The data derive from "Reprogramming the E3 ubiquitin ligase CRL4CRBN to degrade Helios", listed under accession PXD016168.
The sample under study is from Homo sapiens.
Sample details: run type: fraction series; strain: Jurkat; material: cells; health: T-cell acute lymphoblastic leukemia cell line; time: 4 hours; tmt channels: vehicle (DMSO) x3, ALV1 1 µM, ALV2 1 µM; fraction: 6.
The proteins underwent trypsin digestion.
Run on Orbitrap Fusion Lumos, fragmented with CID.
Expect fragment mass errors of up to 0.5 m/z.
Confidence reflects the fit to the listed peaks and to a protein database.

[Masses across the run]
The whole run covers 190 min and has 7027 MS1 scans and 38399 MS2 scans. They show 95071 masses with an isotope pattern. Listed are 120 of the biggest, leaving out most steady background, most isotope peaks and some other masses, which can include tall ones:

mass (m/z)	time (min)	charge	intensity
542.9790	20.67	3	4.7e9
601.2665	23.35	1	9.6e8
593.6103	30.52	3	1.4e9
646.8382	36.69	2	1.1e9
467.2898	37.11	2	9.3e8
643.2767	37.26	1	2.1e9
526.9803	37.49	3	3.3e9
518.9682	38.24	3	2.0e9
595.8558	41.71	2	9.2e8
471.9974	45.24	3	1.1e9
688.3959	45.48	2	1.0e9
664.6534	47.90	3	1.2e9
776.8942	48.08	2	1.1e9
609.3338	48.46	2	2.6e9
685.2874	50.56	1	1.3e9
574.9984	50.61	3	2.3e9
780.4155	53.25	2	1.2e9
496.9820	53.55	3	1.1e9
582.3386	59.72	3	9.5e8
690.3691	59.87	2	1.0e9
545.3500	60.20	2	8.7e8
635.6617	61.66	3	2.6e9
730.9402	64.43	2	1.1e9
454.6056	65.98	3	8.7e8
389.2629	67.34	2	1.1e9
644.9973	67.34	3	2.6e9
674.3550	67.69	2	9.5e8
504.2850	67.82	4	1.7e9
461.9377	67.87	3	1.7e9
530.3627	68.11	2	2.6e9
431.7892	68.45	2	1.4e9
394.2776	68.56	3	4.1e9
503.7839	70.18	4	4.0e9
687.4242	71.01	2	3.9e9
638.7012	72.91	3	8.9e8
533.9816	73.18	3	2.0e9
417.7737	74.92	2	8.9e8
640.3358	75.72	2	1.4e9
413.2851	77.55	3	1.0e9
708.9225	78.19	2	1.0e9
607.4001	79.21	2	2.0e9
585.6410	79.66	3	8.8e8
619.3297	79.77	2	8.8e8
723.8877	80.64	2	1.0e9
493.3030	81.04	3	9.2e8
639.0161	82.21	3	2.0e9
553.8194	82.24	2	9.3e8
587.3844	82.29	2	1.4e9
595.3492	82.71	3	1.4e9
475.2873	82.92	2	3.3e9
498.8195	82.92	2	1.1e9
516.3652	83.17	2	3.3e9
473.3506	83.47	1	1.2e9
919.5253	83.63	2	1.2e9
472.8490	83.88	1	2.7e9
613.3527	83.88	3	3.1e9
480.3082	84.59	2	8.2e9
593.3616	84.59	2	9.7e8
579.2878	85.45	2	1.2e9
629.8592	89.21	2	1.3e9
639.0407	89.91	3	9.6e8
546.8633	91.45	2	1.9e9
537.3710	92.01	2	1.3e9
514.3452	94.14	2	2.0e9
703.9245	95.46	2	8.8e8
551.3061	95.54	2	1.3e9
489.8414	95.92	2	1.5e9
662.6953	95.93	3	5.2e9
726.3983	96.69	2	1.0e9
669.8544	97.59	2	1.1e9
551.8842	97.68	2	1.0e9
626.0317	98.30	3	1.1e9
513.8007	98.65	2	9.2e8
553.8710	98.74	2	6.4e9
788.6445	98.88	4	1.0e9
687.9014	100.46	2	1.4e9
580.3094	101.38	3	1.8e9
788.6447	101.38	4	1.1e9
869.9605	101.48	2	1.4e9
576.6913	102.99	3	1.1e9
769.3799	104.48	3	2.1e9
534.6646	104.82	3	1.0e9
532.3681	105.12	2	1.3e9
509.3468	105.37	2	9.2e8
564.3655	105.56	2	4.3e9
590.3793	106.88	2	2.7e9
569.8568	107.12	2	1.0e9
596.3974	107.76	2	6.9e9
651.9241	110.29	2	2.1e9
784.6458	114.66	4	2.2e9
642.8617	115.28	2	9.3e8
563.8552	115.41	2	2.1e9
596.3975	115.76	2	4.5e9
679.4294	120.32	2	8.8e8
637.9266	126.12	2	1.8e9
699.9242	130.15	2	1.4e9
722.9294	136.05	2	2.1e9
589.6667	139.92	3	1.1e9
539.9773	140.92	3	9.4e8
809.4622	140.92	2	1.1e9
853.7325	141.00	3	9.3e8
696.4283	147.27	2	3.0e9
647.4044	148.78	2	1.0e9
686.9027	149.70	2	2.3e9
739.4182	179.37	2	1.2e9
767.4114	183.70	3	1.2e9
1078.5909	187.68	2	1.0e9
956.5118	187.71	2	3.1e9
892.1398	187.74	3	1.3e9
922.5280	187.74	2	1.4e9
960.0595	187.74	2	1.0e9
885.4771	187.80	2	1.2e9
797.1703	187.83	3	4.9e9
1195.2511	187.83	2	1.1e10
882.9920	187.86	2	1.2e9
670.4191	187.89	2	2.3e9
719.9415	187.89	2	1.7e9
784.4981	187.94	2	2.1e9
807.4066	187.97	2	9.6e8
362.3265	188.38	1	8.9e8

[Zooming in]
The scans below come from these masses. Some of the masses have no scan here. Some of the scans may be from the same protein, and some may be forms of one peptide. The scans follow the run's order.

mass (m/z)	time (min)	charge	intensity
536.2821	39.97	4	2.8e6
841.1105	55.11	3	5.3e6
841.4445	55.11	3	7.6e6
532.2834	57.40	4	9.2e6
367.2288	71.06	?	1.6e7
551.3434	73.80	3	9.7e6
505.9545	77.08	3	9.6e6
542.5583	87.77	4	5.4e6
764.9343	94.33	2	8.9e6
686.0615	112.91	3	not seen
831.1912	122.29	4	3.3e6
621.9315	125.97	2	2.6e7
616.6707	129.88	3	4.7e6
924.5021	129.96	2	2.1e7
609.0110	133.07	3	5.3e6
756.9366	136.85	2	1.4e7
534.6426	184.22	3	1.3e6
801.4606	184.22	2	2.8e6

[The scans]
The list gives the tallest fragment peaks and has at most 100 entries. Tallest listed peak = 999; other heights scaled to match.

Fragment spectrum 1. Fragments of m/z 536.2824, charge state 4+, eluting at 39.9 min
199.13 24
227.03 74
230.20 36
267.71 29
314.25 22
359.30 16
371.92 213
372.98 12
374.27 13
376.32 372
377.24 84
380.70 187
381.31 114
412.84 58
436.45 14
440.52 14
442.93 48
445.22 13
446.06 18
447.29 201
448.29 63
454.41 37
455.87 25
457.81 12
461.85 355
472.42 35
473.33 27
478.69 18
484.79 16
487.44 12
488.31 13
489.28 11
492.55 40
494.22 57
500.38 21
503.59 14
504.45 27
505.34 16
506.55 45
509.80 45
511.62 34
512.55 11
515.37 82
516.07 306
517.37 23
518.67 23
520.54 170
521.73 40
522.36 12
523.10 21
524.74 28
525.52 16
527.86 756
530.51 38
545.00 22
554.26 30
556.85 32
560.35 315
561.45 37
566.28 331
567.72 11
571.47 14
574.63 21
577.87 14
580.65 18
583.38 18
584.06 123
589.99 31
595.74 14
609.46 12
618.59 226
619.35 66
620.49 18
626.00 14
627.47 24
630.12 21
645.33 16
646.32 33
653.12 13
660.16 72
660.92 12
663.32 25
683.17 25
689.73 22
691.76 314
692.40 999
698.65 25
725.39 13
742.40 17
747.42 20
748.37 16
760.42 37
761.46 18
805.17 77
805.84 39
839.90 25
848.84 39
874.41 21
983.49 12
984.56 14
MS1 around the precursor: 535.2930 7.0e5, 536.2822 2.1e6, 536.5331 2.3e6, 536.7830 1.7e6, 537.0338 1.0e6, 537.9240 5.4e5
Fragment annotation: 376.32 -> y1, 461.85 -> b9^3, 566.28 -> b12^3, 691.76 -> b9^2, 618.59 -> b8^2, 447.29 -> y2, 380.70 -> y5^2, 377.24 -> y1 iso1, 448.29 -> y2 iso1, 760.42 -> y5, 472.42 -> b2, 663.32 -> y4, 747.42 -> b4, 761.46 -> y5 iso1
Candidate: [TMT6plex]-ELFQHVHDM[Oxidation]PESAK[TMT6plex] (confidence 99%)
From: Rho GTPase-activating protein 19 (ARHGAP19, Q14CB8)

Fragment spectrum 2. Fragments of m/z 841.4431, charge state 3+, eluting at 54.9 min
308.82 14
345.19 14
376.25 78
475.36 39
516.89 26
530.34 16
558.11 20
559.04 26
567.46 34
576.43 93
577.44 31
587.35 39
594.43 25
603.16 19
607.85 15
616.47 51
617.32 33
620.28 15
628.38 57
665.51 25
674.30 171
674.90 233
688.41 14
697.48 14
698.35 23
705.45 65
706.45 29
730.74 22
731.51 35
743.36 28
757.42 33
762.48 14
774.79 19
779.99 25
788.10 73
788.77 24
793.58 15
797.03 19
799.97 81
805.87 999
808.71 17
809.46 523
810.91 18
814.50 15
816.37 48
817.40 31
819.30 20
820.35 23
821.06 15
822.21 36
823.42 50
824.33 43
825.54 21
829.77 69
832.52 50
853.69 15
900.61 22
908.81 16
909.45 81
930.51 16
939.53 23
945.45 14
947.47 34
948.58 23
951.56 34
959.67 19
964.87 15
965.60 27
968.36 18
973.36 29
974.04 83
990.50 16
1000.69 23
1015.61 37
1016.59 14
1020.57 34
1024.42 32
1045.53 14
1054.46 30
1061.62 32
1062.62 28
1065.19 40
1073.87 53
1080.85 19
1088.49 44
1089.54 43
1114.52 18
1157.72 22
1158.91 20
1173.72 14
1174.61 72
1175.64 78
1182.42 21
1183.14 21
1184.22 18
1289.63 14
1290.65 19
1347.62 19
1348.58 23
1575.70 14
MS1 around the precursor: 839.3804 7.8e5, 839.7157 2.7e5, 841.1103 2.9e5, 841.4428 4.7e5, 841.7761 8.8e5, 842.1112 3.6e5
Fragment annotation: 674.30 -> b10^2, 576.43 -> y3, 974.04 -> b15^2, 909.45 -> b14^2, 376.25 -> y1, 1175.64 -> y8, 705.45 -> y4, 616.47 -> b3, 816.37 -> b5, 475.36 -> y2, 947.47 -> y6, 1024.42 -> b16^2, 577.44 -> y3 iso1, 817.40 -> b5 iso1, 706.45 -> y4 iso1, 516.89 -> b7^2, 948.58 -> y6 iso1, 1157.72 -> y8-H2O, 1158.91 -> y8-H2O iso1, 1290.65 -> y9, 1347.62 -> b10
Candidate: [TMT6plex]-DRDSISETVDLN[Deamidated]NQETVK[TMT6plex] (confidence 60%); else [TMT6plex]-DRDSISETVDLNNQ[Deamidated]ETVK[TMT6plex] (confidence 10%); else [TMT6plex]-DRDSISETVDLNN[Deamidated]QETVK[TMT6plex] (confidence 10%); else [TMT6plex]-DRDSISETVDLNNQETVK[TMT6plex] at M+1 (confidence 5%)
Either deamidation, or the instrument picked a heavier isotope.
From: Ubiquitin carboxyl-terminal hydrolase 33 (USP33, Q8TEY7)

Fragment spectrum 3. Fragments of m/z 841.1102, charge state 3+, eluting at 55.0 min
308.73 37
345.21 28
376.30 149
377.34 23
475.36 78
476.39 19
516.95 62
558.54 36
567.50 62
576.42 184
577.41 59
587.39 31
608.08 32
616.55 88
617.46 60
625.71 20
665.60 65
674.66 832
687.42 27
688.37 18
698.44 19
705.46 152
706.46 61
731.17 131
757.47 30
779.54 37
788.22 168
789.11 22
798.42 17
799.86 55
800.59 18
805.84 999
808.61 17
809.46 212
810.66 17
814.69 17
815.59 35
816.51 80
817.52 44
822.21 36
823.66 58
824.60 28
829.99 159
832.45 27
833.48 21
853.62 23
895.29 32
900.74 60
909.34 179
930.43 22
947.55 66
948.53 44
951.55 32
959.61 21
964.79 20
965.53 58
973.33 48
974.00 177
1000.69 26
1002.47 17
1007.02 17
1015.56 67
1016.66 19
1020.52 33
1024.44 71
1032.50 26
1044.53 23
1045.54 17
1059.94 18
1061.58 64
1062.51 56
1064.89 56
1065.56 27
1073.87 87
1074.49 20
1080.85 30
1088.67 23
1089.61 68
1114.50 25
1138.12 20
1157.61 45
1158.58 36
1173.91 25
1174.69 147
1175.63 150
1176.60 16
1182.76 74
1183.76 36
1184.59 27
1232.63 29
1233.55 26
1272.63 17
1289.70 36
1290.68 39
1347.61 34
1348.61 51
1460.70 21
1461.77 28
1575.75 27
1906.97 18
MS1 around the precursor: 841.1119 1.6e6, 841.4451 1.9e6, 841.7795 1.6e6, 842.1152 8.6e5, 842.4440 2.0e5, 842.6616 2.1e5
Fragment annotation: 674.66 -> b10^2, 576.42 -> y3, 909.34 -> b14^2, 788.22 -> b12^2, 705.46 -> y4, 376.30 -> y1, 1174.69 -> y8, 731.17 -> b11^2, 616.55 -> b3 or b9^2, 1073.87 -> b17^2, 816.51 -> b5, 475.36 -> y2, 947.55 -> y6, 1061.58 -> y7, 567.50 -> b8^2, 516.95 -> b7^2, 706.46 -> y4 iso1, 577.41 -> y3 iso1, 1157.61 -> y8-NH3, 948.53 -> y6 iso1, 817.52 -> b5 iso1, 308.73 -> b3^2, 1289.70 -> y9, 1158.58 -> y8-NH3 iso1, 815.59 -> y5-H2O, 1347.61 -> b10, 1232.63 -> b9, 345.21 -> b1, 687.42 -> y4-H2O, 1233.55 -> b9 iso1, 1032.50 -> b7, 377.34 -> y1 iso1, 853.62 -> y13^2, 1044.53 -> y7-NH3, 1460.70 -> b11, 476.39 -> y2 iso1, 1045.54 -> y7-NH3 iso1
Candidate: [TMT6plex]-DRDSISETVDLNNQETVK[TMT6plex] (confidence 99%)
From: Ubiquitin carboxyl-terminal hydrolase 33 (USP33, Q8TEY7)

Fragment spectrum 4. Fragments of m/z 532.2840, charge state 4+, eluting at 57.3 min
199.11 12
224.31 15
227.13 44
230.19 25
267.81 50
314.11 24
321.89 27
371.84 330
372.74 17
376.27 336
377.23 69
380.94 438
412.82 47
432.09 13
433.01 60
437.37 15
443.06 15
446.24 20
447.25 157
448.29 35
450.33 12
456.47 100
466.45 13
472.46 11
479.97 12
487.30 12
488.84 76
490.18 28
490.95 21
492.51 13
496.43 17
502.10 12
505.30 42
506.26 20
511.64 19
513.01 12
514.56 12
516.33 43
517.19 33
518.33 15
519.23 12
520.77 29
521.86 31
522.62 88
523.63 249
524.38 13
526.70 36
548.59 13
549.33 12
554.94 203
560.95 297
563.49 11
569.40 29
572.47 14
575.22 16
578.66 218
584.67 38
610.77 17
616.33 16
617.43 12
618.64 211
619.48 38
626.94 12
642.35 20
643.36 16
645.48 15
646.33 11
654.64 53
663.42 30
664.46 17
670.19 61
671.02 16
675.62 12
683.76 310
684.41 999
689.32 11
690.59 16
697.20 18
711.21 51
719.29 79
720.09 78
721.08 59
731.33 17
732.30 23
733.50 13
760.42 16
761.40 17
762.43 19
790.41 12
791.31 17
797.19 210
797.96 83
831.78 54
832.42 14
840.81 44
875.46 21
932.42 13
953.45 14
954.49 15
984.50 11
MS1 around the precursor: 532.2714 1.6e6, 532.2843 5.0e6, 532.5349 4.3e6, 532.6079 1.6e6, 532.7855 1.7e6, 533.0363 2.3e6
Compared with scan 1, the neutral mass is about 15.99 Da lighter. Shared peaks include scan 1's b8^2, y1, y2, y4 and y5^2. Shifted by that mass, divided by the ion's charge: scan 1's b9^2 to 683.76, b9^3 to 456.47.
Fragment annotation: 380.94 -> y5^2, 376.27 -> y1, 683.76 -> b9^2, 560.95 -> b7^2 or b12^3, 578.66 -> b13-H2O^3 or b13-NH3^3, 618.64 -> b8^2, 797.19 -> b11^2, 554.94 -> b12-H2O^3 or b12-NH3^3, 447.25 -> y2, 456.47 -> b9^3, 377.23 -> y1 iso1, 516.33 -> y3-H2O, 448.29 -> y2 iso1, 663.42 -> y4, 664.46 -> y4 iso1
Candidate: [TMT6plex]-ELFQHVHDMPESAK[TMT6plex] (confidence 99%)
From: Rho GTPase-activating protein 19 (ARHGAP19, Q14CB8)

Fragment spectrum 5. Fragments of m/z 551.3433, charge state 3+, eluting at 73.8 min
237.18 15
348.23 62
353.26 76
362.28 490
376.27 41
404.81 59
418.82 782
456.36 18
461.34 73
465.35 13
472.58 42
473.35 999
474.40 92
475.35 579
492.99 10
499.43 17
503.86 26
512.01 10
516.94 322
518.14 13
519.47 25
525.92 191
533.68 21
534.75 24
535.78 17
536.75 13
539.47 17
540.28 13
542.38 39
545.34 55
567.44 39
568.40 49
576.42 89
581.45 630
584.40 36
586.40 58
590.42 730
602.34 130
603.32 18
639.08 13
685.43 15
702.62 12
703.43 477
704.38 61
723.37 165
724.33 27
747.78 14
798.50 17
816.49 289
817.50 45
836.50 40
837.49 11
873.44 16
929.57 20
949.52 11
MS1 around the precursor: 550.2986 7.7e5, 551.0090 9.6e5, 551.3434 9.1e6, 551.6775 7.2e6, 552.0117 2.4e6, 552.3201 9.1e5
Fragment annotation: 473.35 -> y2, 418.82 -> b6^2, 590.42 -> b9^2, 581.45 -> b9-H2O^2, 475.35 -> b7^2, 362.28 -> b5^2, 703.43 -> y4, 516.94 -> b8-H2O^2, 816.49 -> y5, 525.92 -> b8^2, 723.37 -> b5, 602.34 -> y3, 474.40 -> y2 iso1, 353.26 -> b5-H2O^2, 704.38 -> y4 iso1, 586.40 -> b4, 545.34 -> parent-H2O^3, 817.50 -> y5 iso1, 376.27 -> y1, 836.50 -> b6, 584.40 -> y3-H2O, 724.33 -> b5 iso1, 533.68 -> y7^2, 929.57 -> y6, 603.32 -> y3 iso1, 837.49 -> b6 iso1
Candidate: [TMT6plex]-LGVSHIITEPK[TMT6plex] (confidence 99%)
From: Probable E3 ubiquitin-protein ligase HECTD4 (HECTD4, Q9Y4D8)

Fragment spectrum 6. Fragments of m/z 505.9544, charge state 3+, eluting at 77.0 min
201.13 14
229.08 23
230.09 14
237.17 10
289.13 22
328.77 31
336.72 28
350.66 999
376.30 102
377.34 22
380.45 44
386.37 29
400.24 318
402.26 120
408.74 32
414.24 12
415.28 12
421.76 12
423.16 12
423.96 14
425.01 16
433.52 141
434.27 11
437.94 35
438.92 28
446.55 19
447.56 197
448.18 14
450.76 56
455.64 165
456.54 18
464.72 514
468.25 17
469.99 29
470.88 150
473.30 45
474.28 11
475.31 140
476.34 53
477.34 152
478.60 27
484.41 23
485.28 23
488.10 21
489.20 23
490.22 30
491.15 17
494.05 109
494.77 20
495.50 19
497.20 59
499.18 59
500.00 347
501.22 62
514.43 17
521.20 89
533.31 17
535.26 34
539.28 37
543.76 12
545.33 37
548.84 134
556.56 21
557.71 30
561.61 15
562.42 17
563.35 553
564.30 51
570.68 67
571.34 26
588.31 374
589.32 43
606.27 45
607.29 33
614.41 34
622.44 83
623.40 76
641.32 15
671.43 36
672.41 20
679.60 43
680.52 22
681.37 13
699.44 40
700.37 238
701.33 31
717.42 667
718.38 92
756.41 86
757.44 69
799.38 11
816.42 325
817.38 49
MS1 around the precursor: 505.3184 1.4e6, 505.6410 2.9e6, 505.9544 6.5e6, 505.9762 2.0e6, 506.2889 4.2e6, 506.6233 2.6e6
Fragment annotation: 350.66 -> b4^2, 717.42 -> y6, 563.35 -> b3, 464.72 -> b6^2, 588.31 -> y5, 500.00 -> parent-H2O^3, 816.42 -> y7, 400.24 -> b5^2, 700.37 -> b4, 477.34 -> y8^2, 548.84 -> b8-H2O^2, 402.26 -> y3, 718.38 -> y6 iso1, 564.30 -> b3 iso1, 817.38 -> y7 iso1, 589.32 -> y5 iso1, 545.33 -> b3-H2O, 671.43 -> b10^2, 614.41 -> b9^2, 408.74 -> y7^2, 701.33 -> b4 iso1, 289.13 -> y2
Candidate: [TMT6plex]-FSVHVESVLNR (confidence 99%)
From: Phosphorylase b kinase regulatory subunit alpha, skeletal muscle isoform (PHKA1, P46020)

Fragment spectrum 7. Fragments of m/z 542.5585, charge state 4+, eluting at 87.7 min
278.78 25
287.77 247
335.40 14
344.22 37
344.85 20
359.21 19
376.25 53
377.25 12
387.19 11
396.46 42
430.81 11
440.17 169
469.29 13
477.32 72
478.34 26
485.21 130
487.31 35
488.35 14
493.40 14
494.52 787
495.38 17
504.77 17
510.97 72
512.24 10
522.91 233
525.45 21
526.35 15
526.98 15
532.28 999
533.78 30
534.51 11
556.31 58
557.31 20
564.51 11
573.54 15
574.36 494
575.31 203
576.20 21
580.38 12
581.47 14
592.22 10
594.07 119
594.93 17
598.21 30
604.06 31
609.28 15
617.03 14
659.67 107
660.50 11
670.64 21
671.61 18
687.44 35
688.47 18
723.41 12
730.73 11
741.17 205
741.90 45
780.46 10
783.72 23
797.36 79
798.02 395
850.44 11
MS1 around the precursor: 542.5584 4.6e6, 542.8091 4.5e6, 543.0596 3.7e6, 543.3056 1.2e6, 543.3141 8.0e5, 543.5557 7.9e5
Fragment annotation: 532.28 -> b11^3, 494.52 -> b10^3, 574.36 -> y3, 287.77 -> y3^2, 741.17 -> b10^2, 575.31 -> y3 iso1, 440.17 -> b9^3, 594.07 -> b8^2, 659.67 -> b9^2, 797.36 -> b11^2, 477.32 -> y2, 556.31 -> y3-H2O, 376.25 -> y1, 344.22 -> y4^2, 687.44 -> y4, 478.34 -> y2 iso1, 525.45 -> b7^2, 557.31 -> y3-H2O iso1, 688.47 -> y4 iso1, 377.25 -> y1 iso1
Candidate: [TMT6plex]-ELHVQNVHMYLPTK[TMT6plex] (confidence 99%)
From: Phosphorylase b kinase regulatory subunit alpha, skeletal muscle isoform (PHKA1, P46020)

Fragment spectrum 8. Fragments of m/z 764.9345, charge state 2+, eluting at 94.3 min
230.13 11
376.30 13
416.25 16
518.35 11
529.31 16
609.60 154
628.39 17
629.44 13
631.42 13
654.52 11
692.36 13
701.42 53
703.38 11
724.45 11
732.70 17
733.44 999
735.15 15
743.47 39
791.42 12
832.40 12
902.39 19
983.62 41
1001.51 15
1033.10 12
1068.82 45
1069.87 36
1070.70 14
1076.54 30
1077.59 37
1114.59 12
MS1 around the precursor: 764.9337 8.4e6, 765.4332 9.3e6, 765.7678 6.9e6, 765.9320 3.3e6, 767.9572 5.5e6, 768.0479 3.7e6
Fragment annotation: 983.62 -> y6-NH3
Candidate: [TMT6plex]-WIVSQM[Oxidation]YK[TMT6plex] (confidence 90%)
From: GTPase-activating protein and VPS9 domain-containing protein 1 (GAPVD1, Q14C86)

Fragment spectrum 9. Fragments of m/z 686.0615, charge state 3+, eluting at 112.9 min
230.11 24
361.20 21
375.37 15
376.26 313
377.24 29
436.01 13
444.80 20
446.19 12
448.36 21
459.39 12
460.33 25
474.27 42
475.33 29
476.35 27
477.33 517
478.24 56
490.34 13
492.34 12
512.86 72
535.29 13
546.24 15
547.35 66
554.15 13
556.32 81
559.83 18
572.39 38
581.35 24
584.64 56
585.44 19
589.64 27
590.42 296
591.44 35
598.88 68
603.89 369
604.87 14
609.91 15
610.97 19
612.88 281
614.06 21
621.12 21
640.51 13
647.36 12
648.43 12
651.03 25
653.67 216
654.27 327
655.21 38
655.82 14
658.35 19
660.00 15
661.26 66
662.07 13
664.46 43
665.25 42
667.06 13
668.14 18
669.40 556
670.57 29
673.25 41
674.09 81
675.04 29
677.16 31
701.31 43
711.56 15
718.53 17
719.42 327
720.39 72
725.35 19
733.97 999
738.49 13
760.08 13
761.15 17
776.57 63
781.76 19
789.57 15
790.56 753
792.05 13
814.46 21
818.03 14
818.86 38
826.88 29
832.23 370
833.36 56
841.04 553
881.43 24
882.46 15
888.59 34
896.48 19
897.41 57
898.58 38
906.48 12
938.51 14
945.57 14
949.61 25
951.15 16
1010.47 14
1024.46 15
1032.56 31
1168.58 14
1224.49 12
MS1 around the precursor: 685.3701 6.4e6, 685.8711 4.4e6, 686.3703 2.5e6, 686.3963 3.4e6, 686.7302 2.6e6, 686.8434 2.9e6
Fragment annotation: 733.97 -> b11^2, 790.56 -> b12^2, 669.40 -> b10^2, 841.04 -> b13^2, 477.33 -> y2, 603.89 -> b9-H2O^2, 719.42 -> y4, 376.26 -> y1, 590.42 -> y3, 612.88 -> b9^2, 556.32 -> b8^2, 674.09 -> y10^2, 512.86 -> b7^2, 720.39 -> y4 iso1, 478.24 -> y2 iso1, 591.44 -> y3 iso1, 1032.56 -> y7, 377.24 -> y1 iso1, 460.33 -> y2-NH3, 448.36 -> b6^2, 814.46 -> y5-H2O
Candidate: [TMT6plex]-TLHQGEESLLELTK[TMT6plex] (confidence 99%)
From: Probable E3 ubiquitin-protein ligase HECTD4 (HECTD4, Q9Y4D8)

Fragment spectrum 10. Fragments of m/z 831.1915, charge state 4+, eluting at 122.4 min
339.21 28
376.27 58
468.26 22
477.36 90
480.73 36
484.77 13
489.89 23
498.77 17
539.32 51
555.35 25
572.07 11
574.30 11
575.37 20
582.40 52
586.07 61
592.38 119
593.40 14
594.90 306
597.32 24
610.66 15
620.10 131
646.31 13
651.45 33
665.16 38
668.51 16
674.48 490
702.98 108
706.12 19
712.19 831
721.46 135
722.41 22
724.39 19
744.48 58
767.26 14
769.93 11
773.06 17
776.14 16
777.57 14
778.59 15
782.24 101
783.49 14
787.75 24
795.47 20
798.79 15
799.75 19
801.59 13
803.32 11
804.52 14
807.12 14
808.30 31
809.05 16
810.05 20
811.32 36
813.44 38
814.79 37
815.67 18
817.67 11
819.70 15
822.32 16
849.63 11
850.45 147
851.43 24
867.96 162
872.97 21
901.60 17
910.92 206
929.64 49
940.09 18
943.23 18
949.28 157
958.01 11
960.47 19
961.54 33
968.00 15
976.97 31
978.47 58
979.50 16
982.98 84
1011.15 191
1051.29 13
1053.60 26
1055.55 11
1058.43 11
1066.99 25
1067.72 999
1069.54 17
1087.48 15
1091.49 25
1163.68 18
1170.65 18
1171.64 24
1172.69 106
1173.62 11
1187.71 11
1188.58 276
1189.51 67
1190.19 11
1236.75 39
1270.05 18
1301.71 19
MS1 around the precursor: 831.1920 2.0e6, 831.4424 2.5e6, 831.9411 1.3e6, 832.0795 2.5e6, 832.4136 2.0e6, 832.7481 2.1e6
Fragment annotation: 1067.72 -> b15^2, 712.19 -> b15^3, 674.48 -> b14^3, 594.90 -> y8^2, 1188.58 -> y8, 1011.15 -> b14^2, 867.96 -> b19^3, 949.28 -> b21^3, 850.45 -> y5, 721.46 -> y4, 620.10 -> b13^3, 592.38 -> y3, 1172.69 -> b17^2, 782.24 -> b17^3, 477.36 -> y2, 982.98 -> b22^3, 1189.51 -> y8 iso1, 376.27 -> y1, 929.64 -> b13^2, 1236.75 -> b18^2, 651.45 -> y9^2, 961.54 -> y6-NH3, 1091.49 -> y7, 1171.64 -> y8-NH3, 851.43 -> y5 iso1, 722.41 -> y4 iso1, 872.97 -> b12^2, 593.40 -> y3 iso1
Candidate: [TMT6plex]-AC[Carbamidomethyl]NAHGGVFK[TMT6plex]DEIYIPLQEEDTK[TMT6plex] (confidence 99%)
From: Probable E3 ubiquitin-protein ligase HECTD4 (HECTD4, Q9Y4D8)

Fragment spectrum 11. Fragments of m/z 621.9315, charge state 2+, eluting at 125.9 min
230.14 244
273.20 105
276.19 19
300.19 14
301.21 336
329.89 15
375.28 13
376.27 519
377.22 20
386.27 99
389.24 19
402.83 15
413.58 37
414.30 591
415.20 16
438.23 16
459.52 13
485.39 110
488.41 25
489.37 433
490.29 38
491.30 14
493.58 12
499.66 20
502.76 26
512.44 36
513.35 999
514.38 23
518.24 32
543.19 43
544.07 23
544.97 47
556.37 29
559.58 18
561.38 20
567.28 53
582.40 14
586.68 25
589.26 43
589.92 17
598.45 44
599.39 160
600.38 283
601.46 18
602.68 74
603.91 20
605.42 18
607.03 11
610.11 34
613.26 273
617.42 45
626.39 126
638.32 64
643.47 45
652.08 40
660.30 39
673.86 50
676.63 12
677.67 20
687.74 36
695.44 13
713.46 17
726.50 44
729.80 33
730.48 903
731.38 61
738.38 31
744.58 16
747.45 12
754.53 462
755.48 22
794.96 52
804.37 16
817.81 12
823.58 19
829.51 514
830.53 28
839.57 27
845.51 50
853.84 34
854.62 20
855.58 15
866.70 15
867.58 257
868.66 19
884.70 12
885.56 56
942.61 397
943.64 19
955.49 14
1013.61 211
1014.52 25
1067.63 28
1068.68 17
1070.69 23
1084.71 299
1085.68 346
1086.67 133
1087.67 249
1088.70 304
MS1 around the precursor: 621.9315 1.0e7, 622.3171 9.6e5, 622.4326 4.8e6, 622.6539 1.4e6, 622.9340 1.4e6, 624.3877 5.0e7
Fragment annotation: 513.35 -> b3, 730.48 -> y4, 414.30 -> b2, 376.27 -> y1, 829.51 -> y5, 754.53 -> b5, 489.37 -> y2, 942.61 -> y6, 301.21 -> b1, 600.38 -> y3-NH3, 867.58 -> b6, 599.39 -> y3-H2O, 626.39 -> b4, 485.39 -> a3, 273.20 -> a1, 386.27 -> a2, 731.38 -> y4 iso1, 617.42 -> y3, 726.50 -> a5, 598.45 -> a4, 490.29 -> y2 iso1, 830.53 -> y5 iso1, 839.57 -> a6, 514.38 -> b3 iso1, 755.48 -> b5 iso1, 377.22 -> y1 iso1, 943.64 -> y6 iso1, 868.66 -> b6 iso1, 601.46 -> y3-NH3 iso1, 415.20 -> b2 iso1
Candidate: [TMT6plex]-ALVLQLK[TMT6plex] (confidence 99%)
From: Phosphorylase b kinase regulatory subunit alpha, skeletal muscle isoform (PHKA1, P46020)

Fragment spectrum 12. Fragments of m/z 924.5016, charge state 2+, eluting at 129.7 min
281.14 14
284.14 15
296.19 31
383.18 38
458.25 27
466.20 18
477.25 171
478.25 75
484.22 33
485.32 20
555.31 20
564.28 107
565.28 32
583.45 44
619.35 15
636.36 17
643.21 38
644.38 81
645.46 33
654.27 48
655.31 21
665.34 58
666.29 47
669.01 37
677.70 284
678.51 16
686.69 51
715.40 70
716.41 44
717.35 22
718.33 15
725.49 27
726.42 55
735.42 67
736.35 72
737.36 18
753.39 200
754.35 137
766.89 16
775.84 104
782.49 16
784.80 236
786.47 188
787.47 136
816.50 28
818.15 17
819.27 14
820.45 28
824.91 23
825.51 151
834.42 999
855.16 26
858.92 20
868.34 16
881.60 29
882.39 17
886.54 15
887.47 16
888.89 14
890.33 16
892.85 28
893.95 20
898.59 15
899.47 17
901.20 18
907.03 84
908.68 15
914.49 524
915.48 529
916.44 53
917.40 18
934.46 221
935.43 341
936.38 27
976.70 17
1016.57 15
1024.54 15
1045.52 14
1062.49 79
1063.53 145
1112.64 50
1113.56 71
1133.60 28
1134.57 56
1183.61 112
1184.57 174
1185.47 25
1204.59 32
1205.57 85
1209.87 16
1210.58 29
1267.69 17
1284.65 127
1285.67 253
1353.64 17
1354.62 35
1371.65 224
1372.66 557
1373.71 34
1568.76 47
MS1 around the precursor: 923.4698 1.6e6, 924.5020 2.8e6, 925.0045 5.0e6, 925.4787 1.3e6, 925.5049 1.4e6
Fragment annotation: 1372.66 -> y14-H2O, 915.48 -> parent-H2O^2, 914.49 -> b7, 1285.67 -> y13-H2O, 1371.65 -> b12, 934.46 -> y9, 786.47 -> b6, 477.25 -> y4, 1284.65 -> b11, 1183.61 -> b10, 564.28 -> y5, 644.38 -> b4, 1062.49 -> y10, 478.25 -> y4 iso1, 736.35 -> y7, 715.40 -> b5, 665.34 -> y6, 1112.64 -> b9, 1354.62 -> b12-NH3, 645.46 -> b4 iso1, 1204.59 -> y12, 565.28 -> y5 iso1, 1133.60 -> y11, 458.25 -> b2, 737.36 -> y7 iso1, 281.14 -> y2
Candidate: [TMT6plex]-IDSVAAQPTATSPVVY (confidence 99%)
From: Nuclear pore complex protein Nup153 (NUP153, P49790)

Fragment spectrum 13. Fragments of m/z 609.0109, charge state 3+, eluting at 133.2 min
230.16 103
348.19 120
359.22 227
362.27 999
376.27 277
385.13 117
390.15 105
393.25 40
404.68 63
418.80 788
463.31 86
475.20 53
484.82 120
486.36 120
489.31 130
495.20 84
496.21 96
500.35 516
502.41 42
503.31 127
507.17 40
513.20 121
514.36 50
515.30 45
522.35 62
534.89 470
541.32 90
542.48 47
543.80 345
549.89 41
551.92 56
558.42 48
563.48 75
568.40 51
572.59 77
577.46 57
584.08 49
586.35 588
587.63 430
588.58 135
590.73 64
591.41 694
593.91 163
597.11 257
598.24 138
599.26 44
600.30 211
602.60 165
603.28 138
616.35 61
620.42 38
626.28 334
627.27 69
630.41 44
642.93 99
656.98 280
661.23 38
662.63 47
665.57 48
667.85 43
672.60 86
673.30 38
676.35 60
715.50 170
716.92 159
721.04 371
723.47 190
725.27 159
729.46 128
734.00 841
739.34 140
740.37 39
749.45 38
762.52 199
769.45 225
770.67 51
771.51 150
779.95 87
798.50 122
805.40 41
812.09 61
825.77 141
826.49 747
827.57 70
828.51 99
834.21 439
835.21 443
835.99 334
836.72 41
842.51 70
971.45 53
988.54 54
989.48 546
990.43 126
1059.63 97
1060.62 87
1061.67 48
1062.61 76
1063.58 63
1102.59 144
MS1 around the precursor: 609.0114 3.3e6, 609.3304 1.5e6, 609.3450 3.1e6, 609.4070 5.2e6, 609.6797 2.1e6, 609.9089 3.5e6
Fragment annotation: 362.27 -> b5^2, 418.80 -> b6^2, 826.49 -> y7, 591.41 -> b9-H2O^2, 586.35 -> b4, 989.48 -> y8, 500.35 -> b7^2, 534.89 -> b8-H2O^2, 835.21 -> b13^2, 721.04 -> b11^2, 543.80 -> b8^2, 626.28 -> y5, 656.98 -> b10^2, 600.30 -> b9^2, 723.47 -> b5, 771.51 -> b12^2, 1102.59 -> y9, 739.34 -> y6, 603.28 -> parent-H2O^3, 990.43 -> y8 iso1, 513.20 -> y4, 486.36 -> y8-H2O^2, 385.13 -> y3, 496.21 -> y4-NH3, 495.20 -> y8^2 or y4-H2O, 827.57 -> y7 iso1, 627.27 -> y5 iso1, 551.92 -> y9^2, 971.45 -> y8-H2O, 568.40 -> b4-H2O, 514.36 -> y4 iso1, 740.37 -> y6 iso1, 620.42 -> y10^2
Candidate: [TMT6plex]-ALTAHLYSLLQTQH (confidence 99%)
From: Arfaptin-2 (ARFIP2, P53365)

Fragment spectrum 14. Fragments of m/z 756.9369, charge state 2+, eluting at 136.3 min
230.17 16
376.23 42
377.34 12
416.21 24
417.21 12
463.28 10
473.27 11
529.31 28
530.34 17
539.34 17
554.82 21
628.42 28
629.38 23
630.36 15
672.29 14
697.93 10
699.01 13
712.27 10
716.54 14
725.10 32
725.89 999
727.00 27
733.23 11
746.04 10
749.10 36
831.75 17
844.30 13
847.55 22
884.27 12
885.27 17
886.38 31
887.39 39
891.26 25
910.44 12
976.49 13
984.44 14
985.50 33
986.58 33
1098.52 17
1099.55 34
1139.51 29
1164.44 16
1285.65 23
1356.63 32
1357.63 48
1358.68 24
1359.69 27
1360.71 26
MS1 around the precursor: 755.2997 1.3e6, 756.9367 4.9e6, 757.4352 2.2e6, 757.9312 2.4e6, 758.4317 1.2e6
Fragment annotation: 376.23 -> y1, 529.31 -> b2, 628.42 -> b3, 416.21 -> b1, 539.34 -> y2, 377.34 -> y1 iso1
Candidate: [TMT6plex]-WIVSQMYK[TMT6plex] (confidence 90%)
From: GTPase-activating protein and VPS9 domain-containing protein 1 (GAPVD1, Q14C86)

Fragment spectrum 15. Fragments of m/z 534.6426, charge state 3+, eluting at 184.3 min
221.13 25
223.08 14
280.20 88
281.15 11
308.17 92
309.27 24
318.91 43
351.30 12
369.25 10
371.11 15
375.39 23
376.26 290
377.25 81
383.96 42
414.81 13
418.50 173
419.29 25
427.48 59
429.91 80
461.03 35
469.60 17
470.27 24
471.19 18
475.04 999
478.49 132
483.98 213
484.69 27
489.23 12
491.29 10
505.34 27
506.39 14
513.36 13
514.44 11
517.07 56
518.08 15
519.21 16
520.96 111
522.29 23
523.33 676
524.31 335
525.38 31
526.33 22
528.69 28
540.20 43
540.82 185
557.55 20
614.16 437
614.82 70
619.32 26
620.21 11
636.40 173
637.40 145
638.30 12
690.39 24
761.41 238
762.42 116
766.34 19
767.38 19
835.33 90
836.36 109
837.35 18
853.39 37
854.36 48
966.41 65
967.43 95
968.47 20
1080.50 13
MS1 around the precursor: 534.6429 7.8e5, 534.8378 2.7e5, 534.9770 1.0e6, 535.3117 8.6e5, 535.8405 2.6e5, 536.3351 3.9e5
Fragment annotation: 475.04 -> b7-H2O^2, 523.33 -> y2, 614.16 -> b9^2, 376.26 -> y1, 483.98 -> b7^2 or y6-NH3^2, 418.50 -> y5^2 or b6-H2O^2, 636.40 -> y3, 835.33 -> b6-H2O, 377.25 -> y1 iso1, 966.41 -> b7, 318.91 -> y3^2, 540.20 -> b8^2, 853.39 -> b6, 528.69 -> parent-H2O^3, 505.34 -> y2-H2O, 619.32 -> b4, 766.34 -> b5, 620.21 -> b4 iso1
Candidate: [TMT6plex]-GTC[Carbamidomethyl]AFSILFK[TMT6plex] (confidence 99%)
From: GTPase-activating protein and VPS9 domain-containing protein 1 (GAPVD1, Q14C86)

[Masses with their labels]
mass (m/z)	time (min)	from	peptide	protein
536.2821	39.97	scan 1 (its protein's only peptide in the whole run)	[TMT6plex]-ELFQHVHDM[Oxidation]PESAK[TMT6plex]	ARHGAP19 (rests on one peptide)
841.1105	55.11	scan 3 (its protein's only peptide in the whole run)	[TMT6plex]-DRDSISETVDLNNQETVK[TMT6plex]	USP33 (rests on one peptide)
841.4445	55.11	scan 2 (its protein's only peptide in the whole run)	[TMT6plex]-DRDSISETVDLN[Deamidated]NQETVK[TMT6plex] (uncertain)	USP33 (rests on one peptide)
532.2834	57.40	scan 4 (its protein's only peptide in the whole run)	[TMT6plex]-ELFQHVHDMPESAK[TMT6plex]	ARHGAP19 (rests on one peptide)
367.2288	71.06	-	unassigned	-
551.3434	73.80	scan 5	[TMT6plex]-LGVSHIITEPK[TMT6plex]	HECTD4
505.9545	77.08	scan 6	[TMT6plex]-FSVHVESVLNR	PHKA1
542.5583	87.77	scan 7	[TMT6plex]-ELHVQNVHMYLPTK[TMT6plex]	PHKA1
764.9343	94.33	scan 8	[TMT6plex]-WIVSQM[Oxidation]YK[TMT6plex]	GAPVD1
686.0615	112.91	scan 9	[TMT6plex]-TLHQGEESLLELTK[TMT6plex]	HECTD4
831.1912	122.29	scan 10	[TMT6plex]-AC[Carbamidomethyl]NAHGGVFK[TMT6plex]DEIYIPLQEEDTK[TMT6plex]	HECTD4
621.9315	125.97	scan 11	[TMT6plex]-ALVLQLK[TMT6plex]	PHKA1
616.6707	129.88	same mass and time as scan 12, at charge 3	[TMT6plex]-IDSVAAQPTATSPVVY	NUP153
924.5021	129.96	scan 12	[TMT6plex]-IDSVAAQPTATSPVVY	NUP153
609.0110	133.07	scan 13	[TMT6plex]-ALTAHLYSLLQTQH	ARFIP2
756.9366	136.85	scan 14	[TMT6plex]-WIVSQMYK[TMT6plex]	GAPVD1
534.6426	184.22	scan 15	[TMT6plex]-GTC[Carbamidomethyl]AFSILFK[TMT6plex]	GAPVD1
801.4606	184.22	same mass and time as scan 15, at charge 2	[TMT6plex]-GTC[Carbamidomethyl]AFSILFK[TMT6plex]	GAPVD1

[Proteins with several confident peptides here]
- Scans 5, 9 and 10: 3 peptides of Probable E3 ubiquitin-protein ligase HECTD4 (HECTD4, Q9Y4D8). These scans cover residues 205-215, 2543-2556 and 2998-3020 of its 3996 residues.
- Scans 6, 7 and 11: 3 peptides of Phosphorylase b kinase regulatory subunit alpha, skeletal muscle isoform (PHKA1, P46020). These scans cover residues 708-721, 765-771 and 1107-1117 of its 1223 residues.
- Scans 8, 14 and 15: 2 peptides of GTPase-activating protein and VPS9 domain-containing protein 1 (GAPVD1, Q14C86). These scans cover residues 174-183 and 282-289 of its 1478 residues.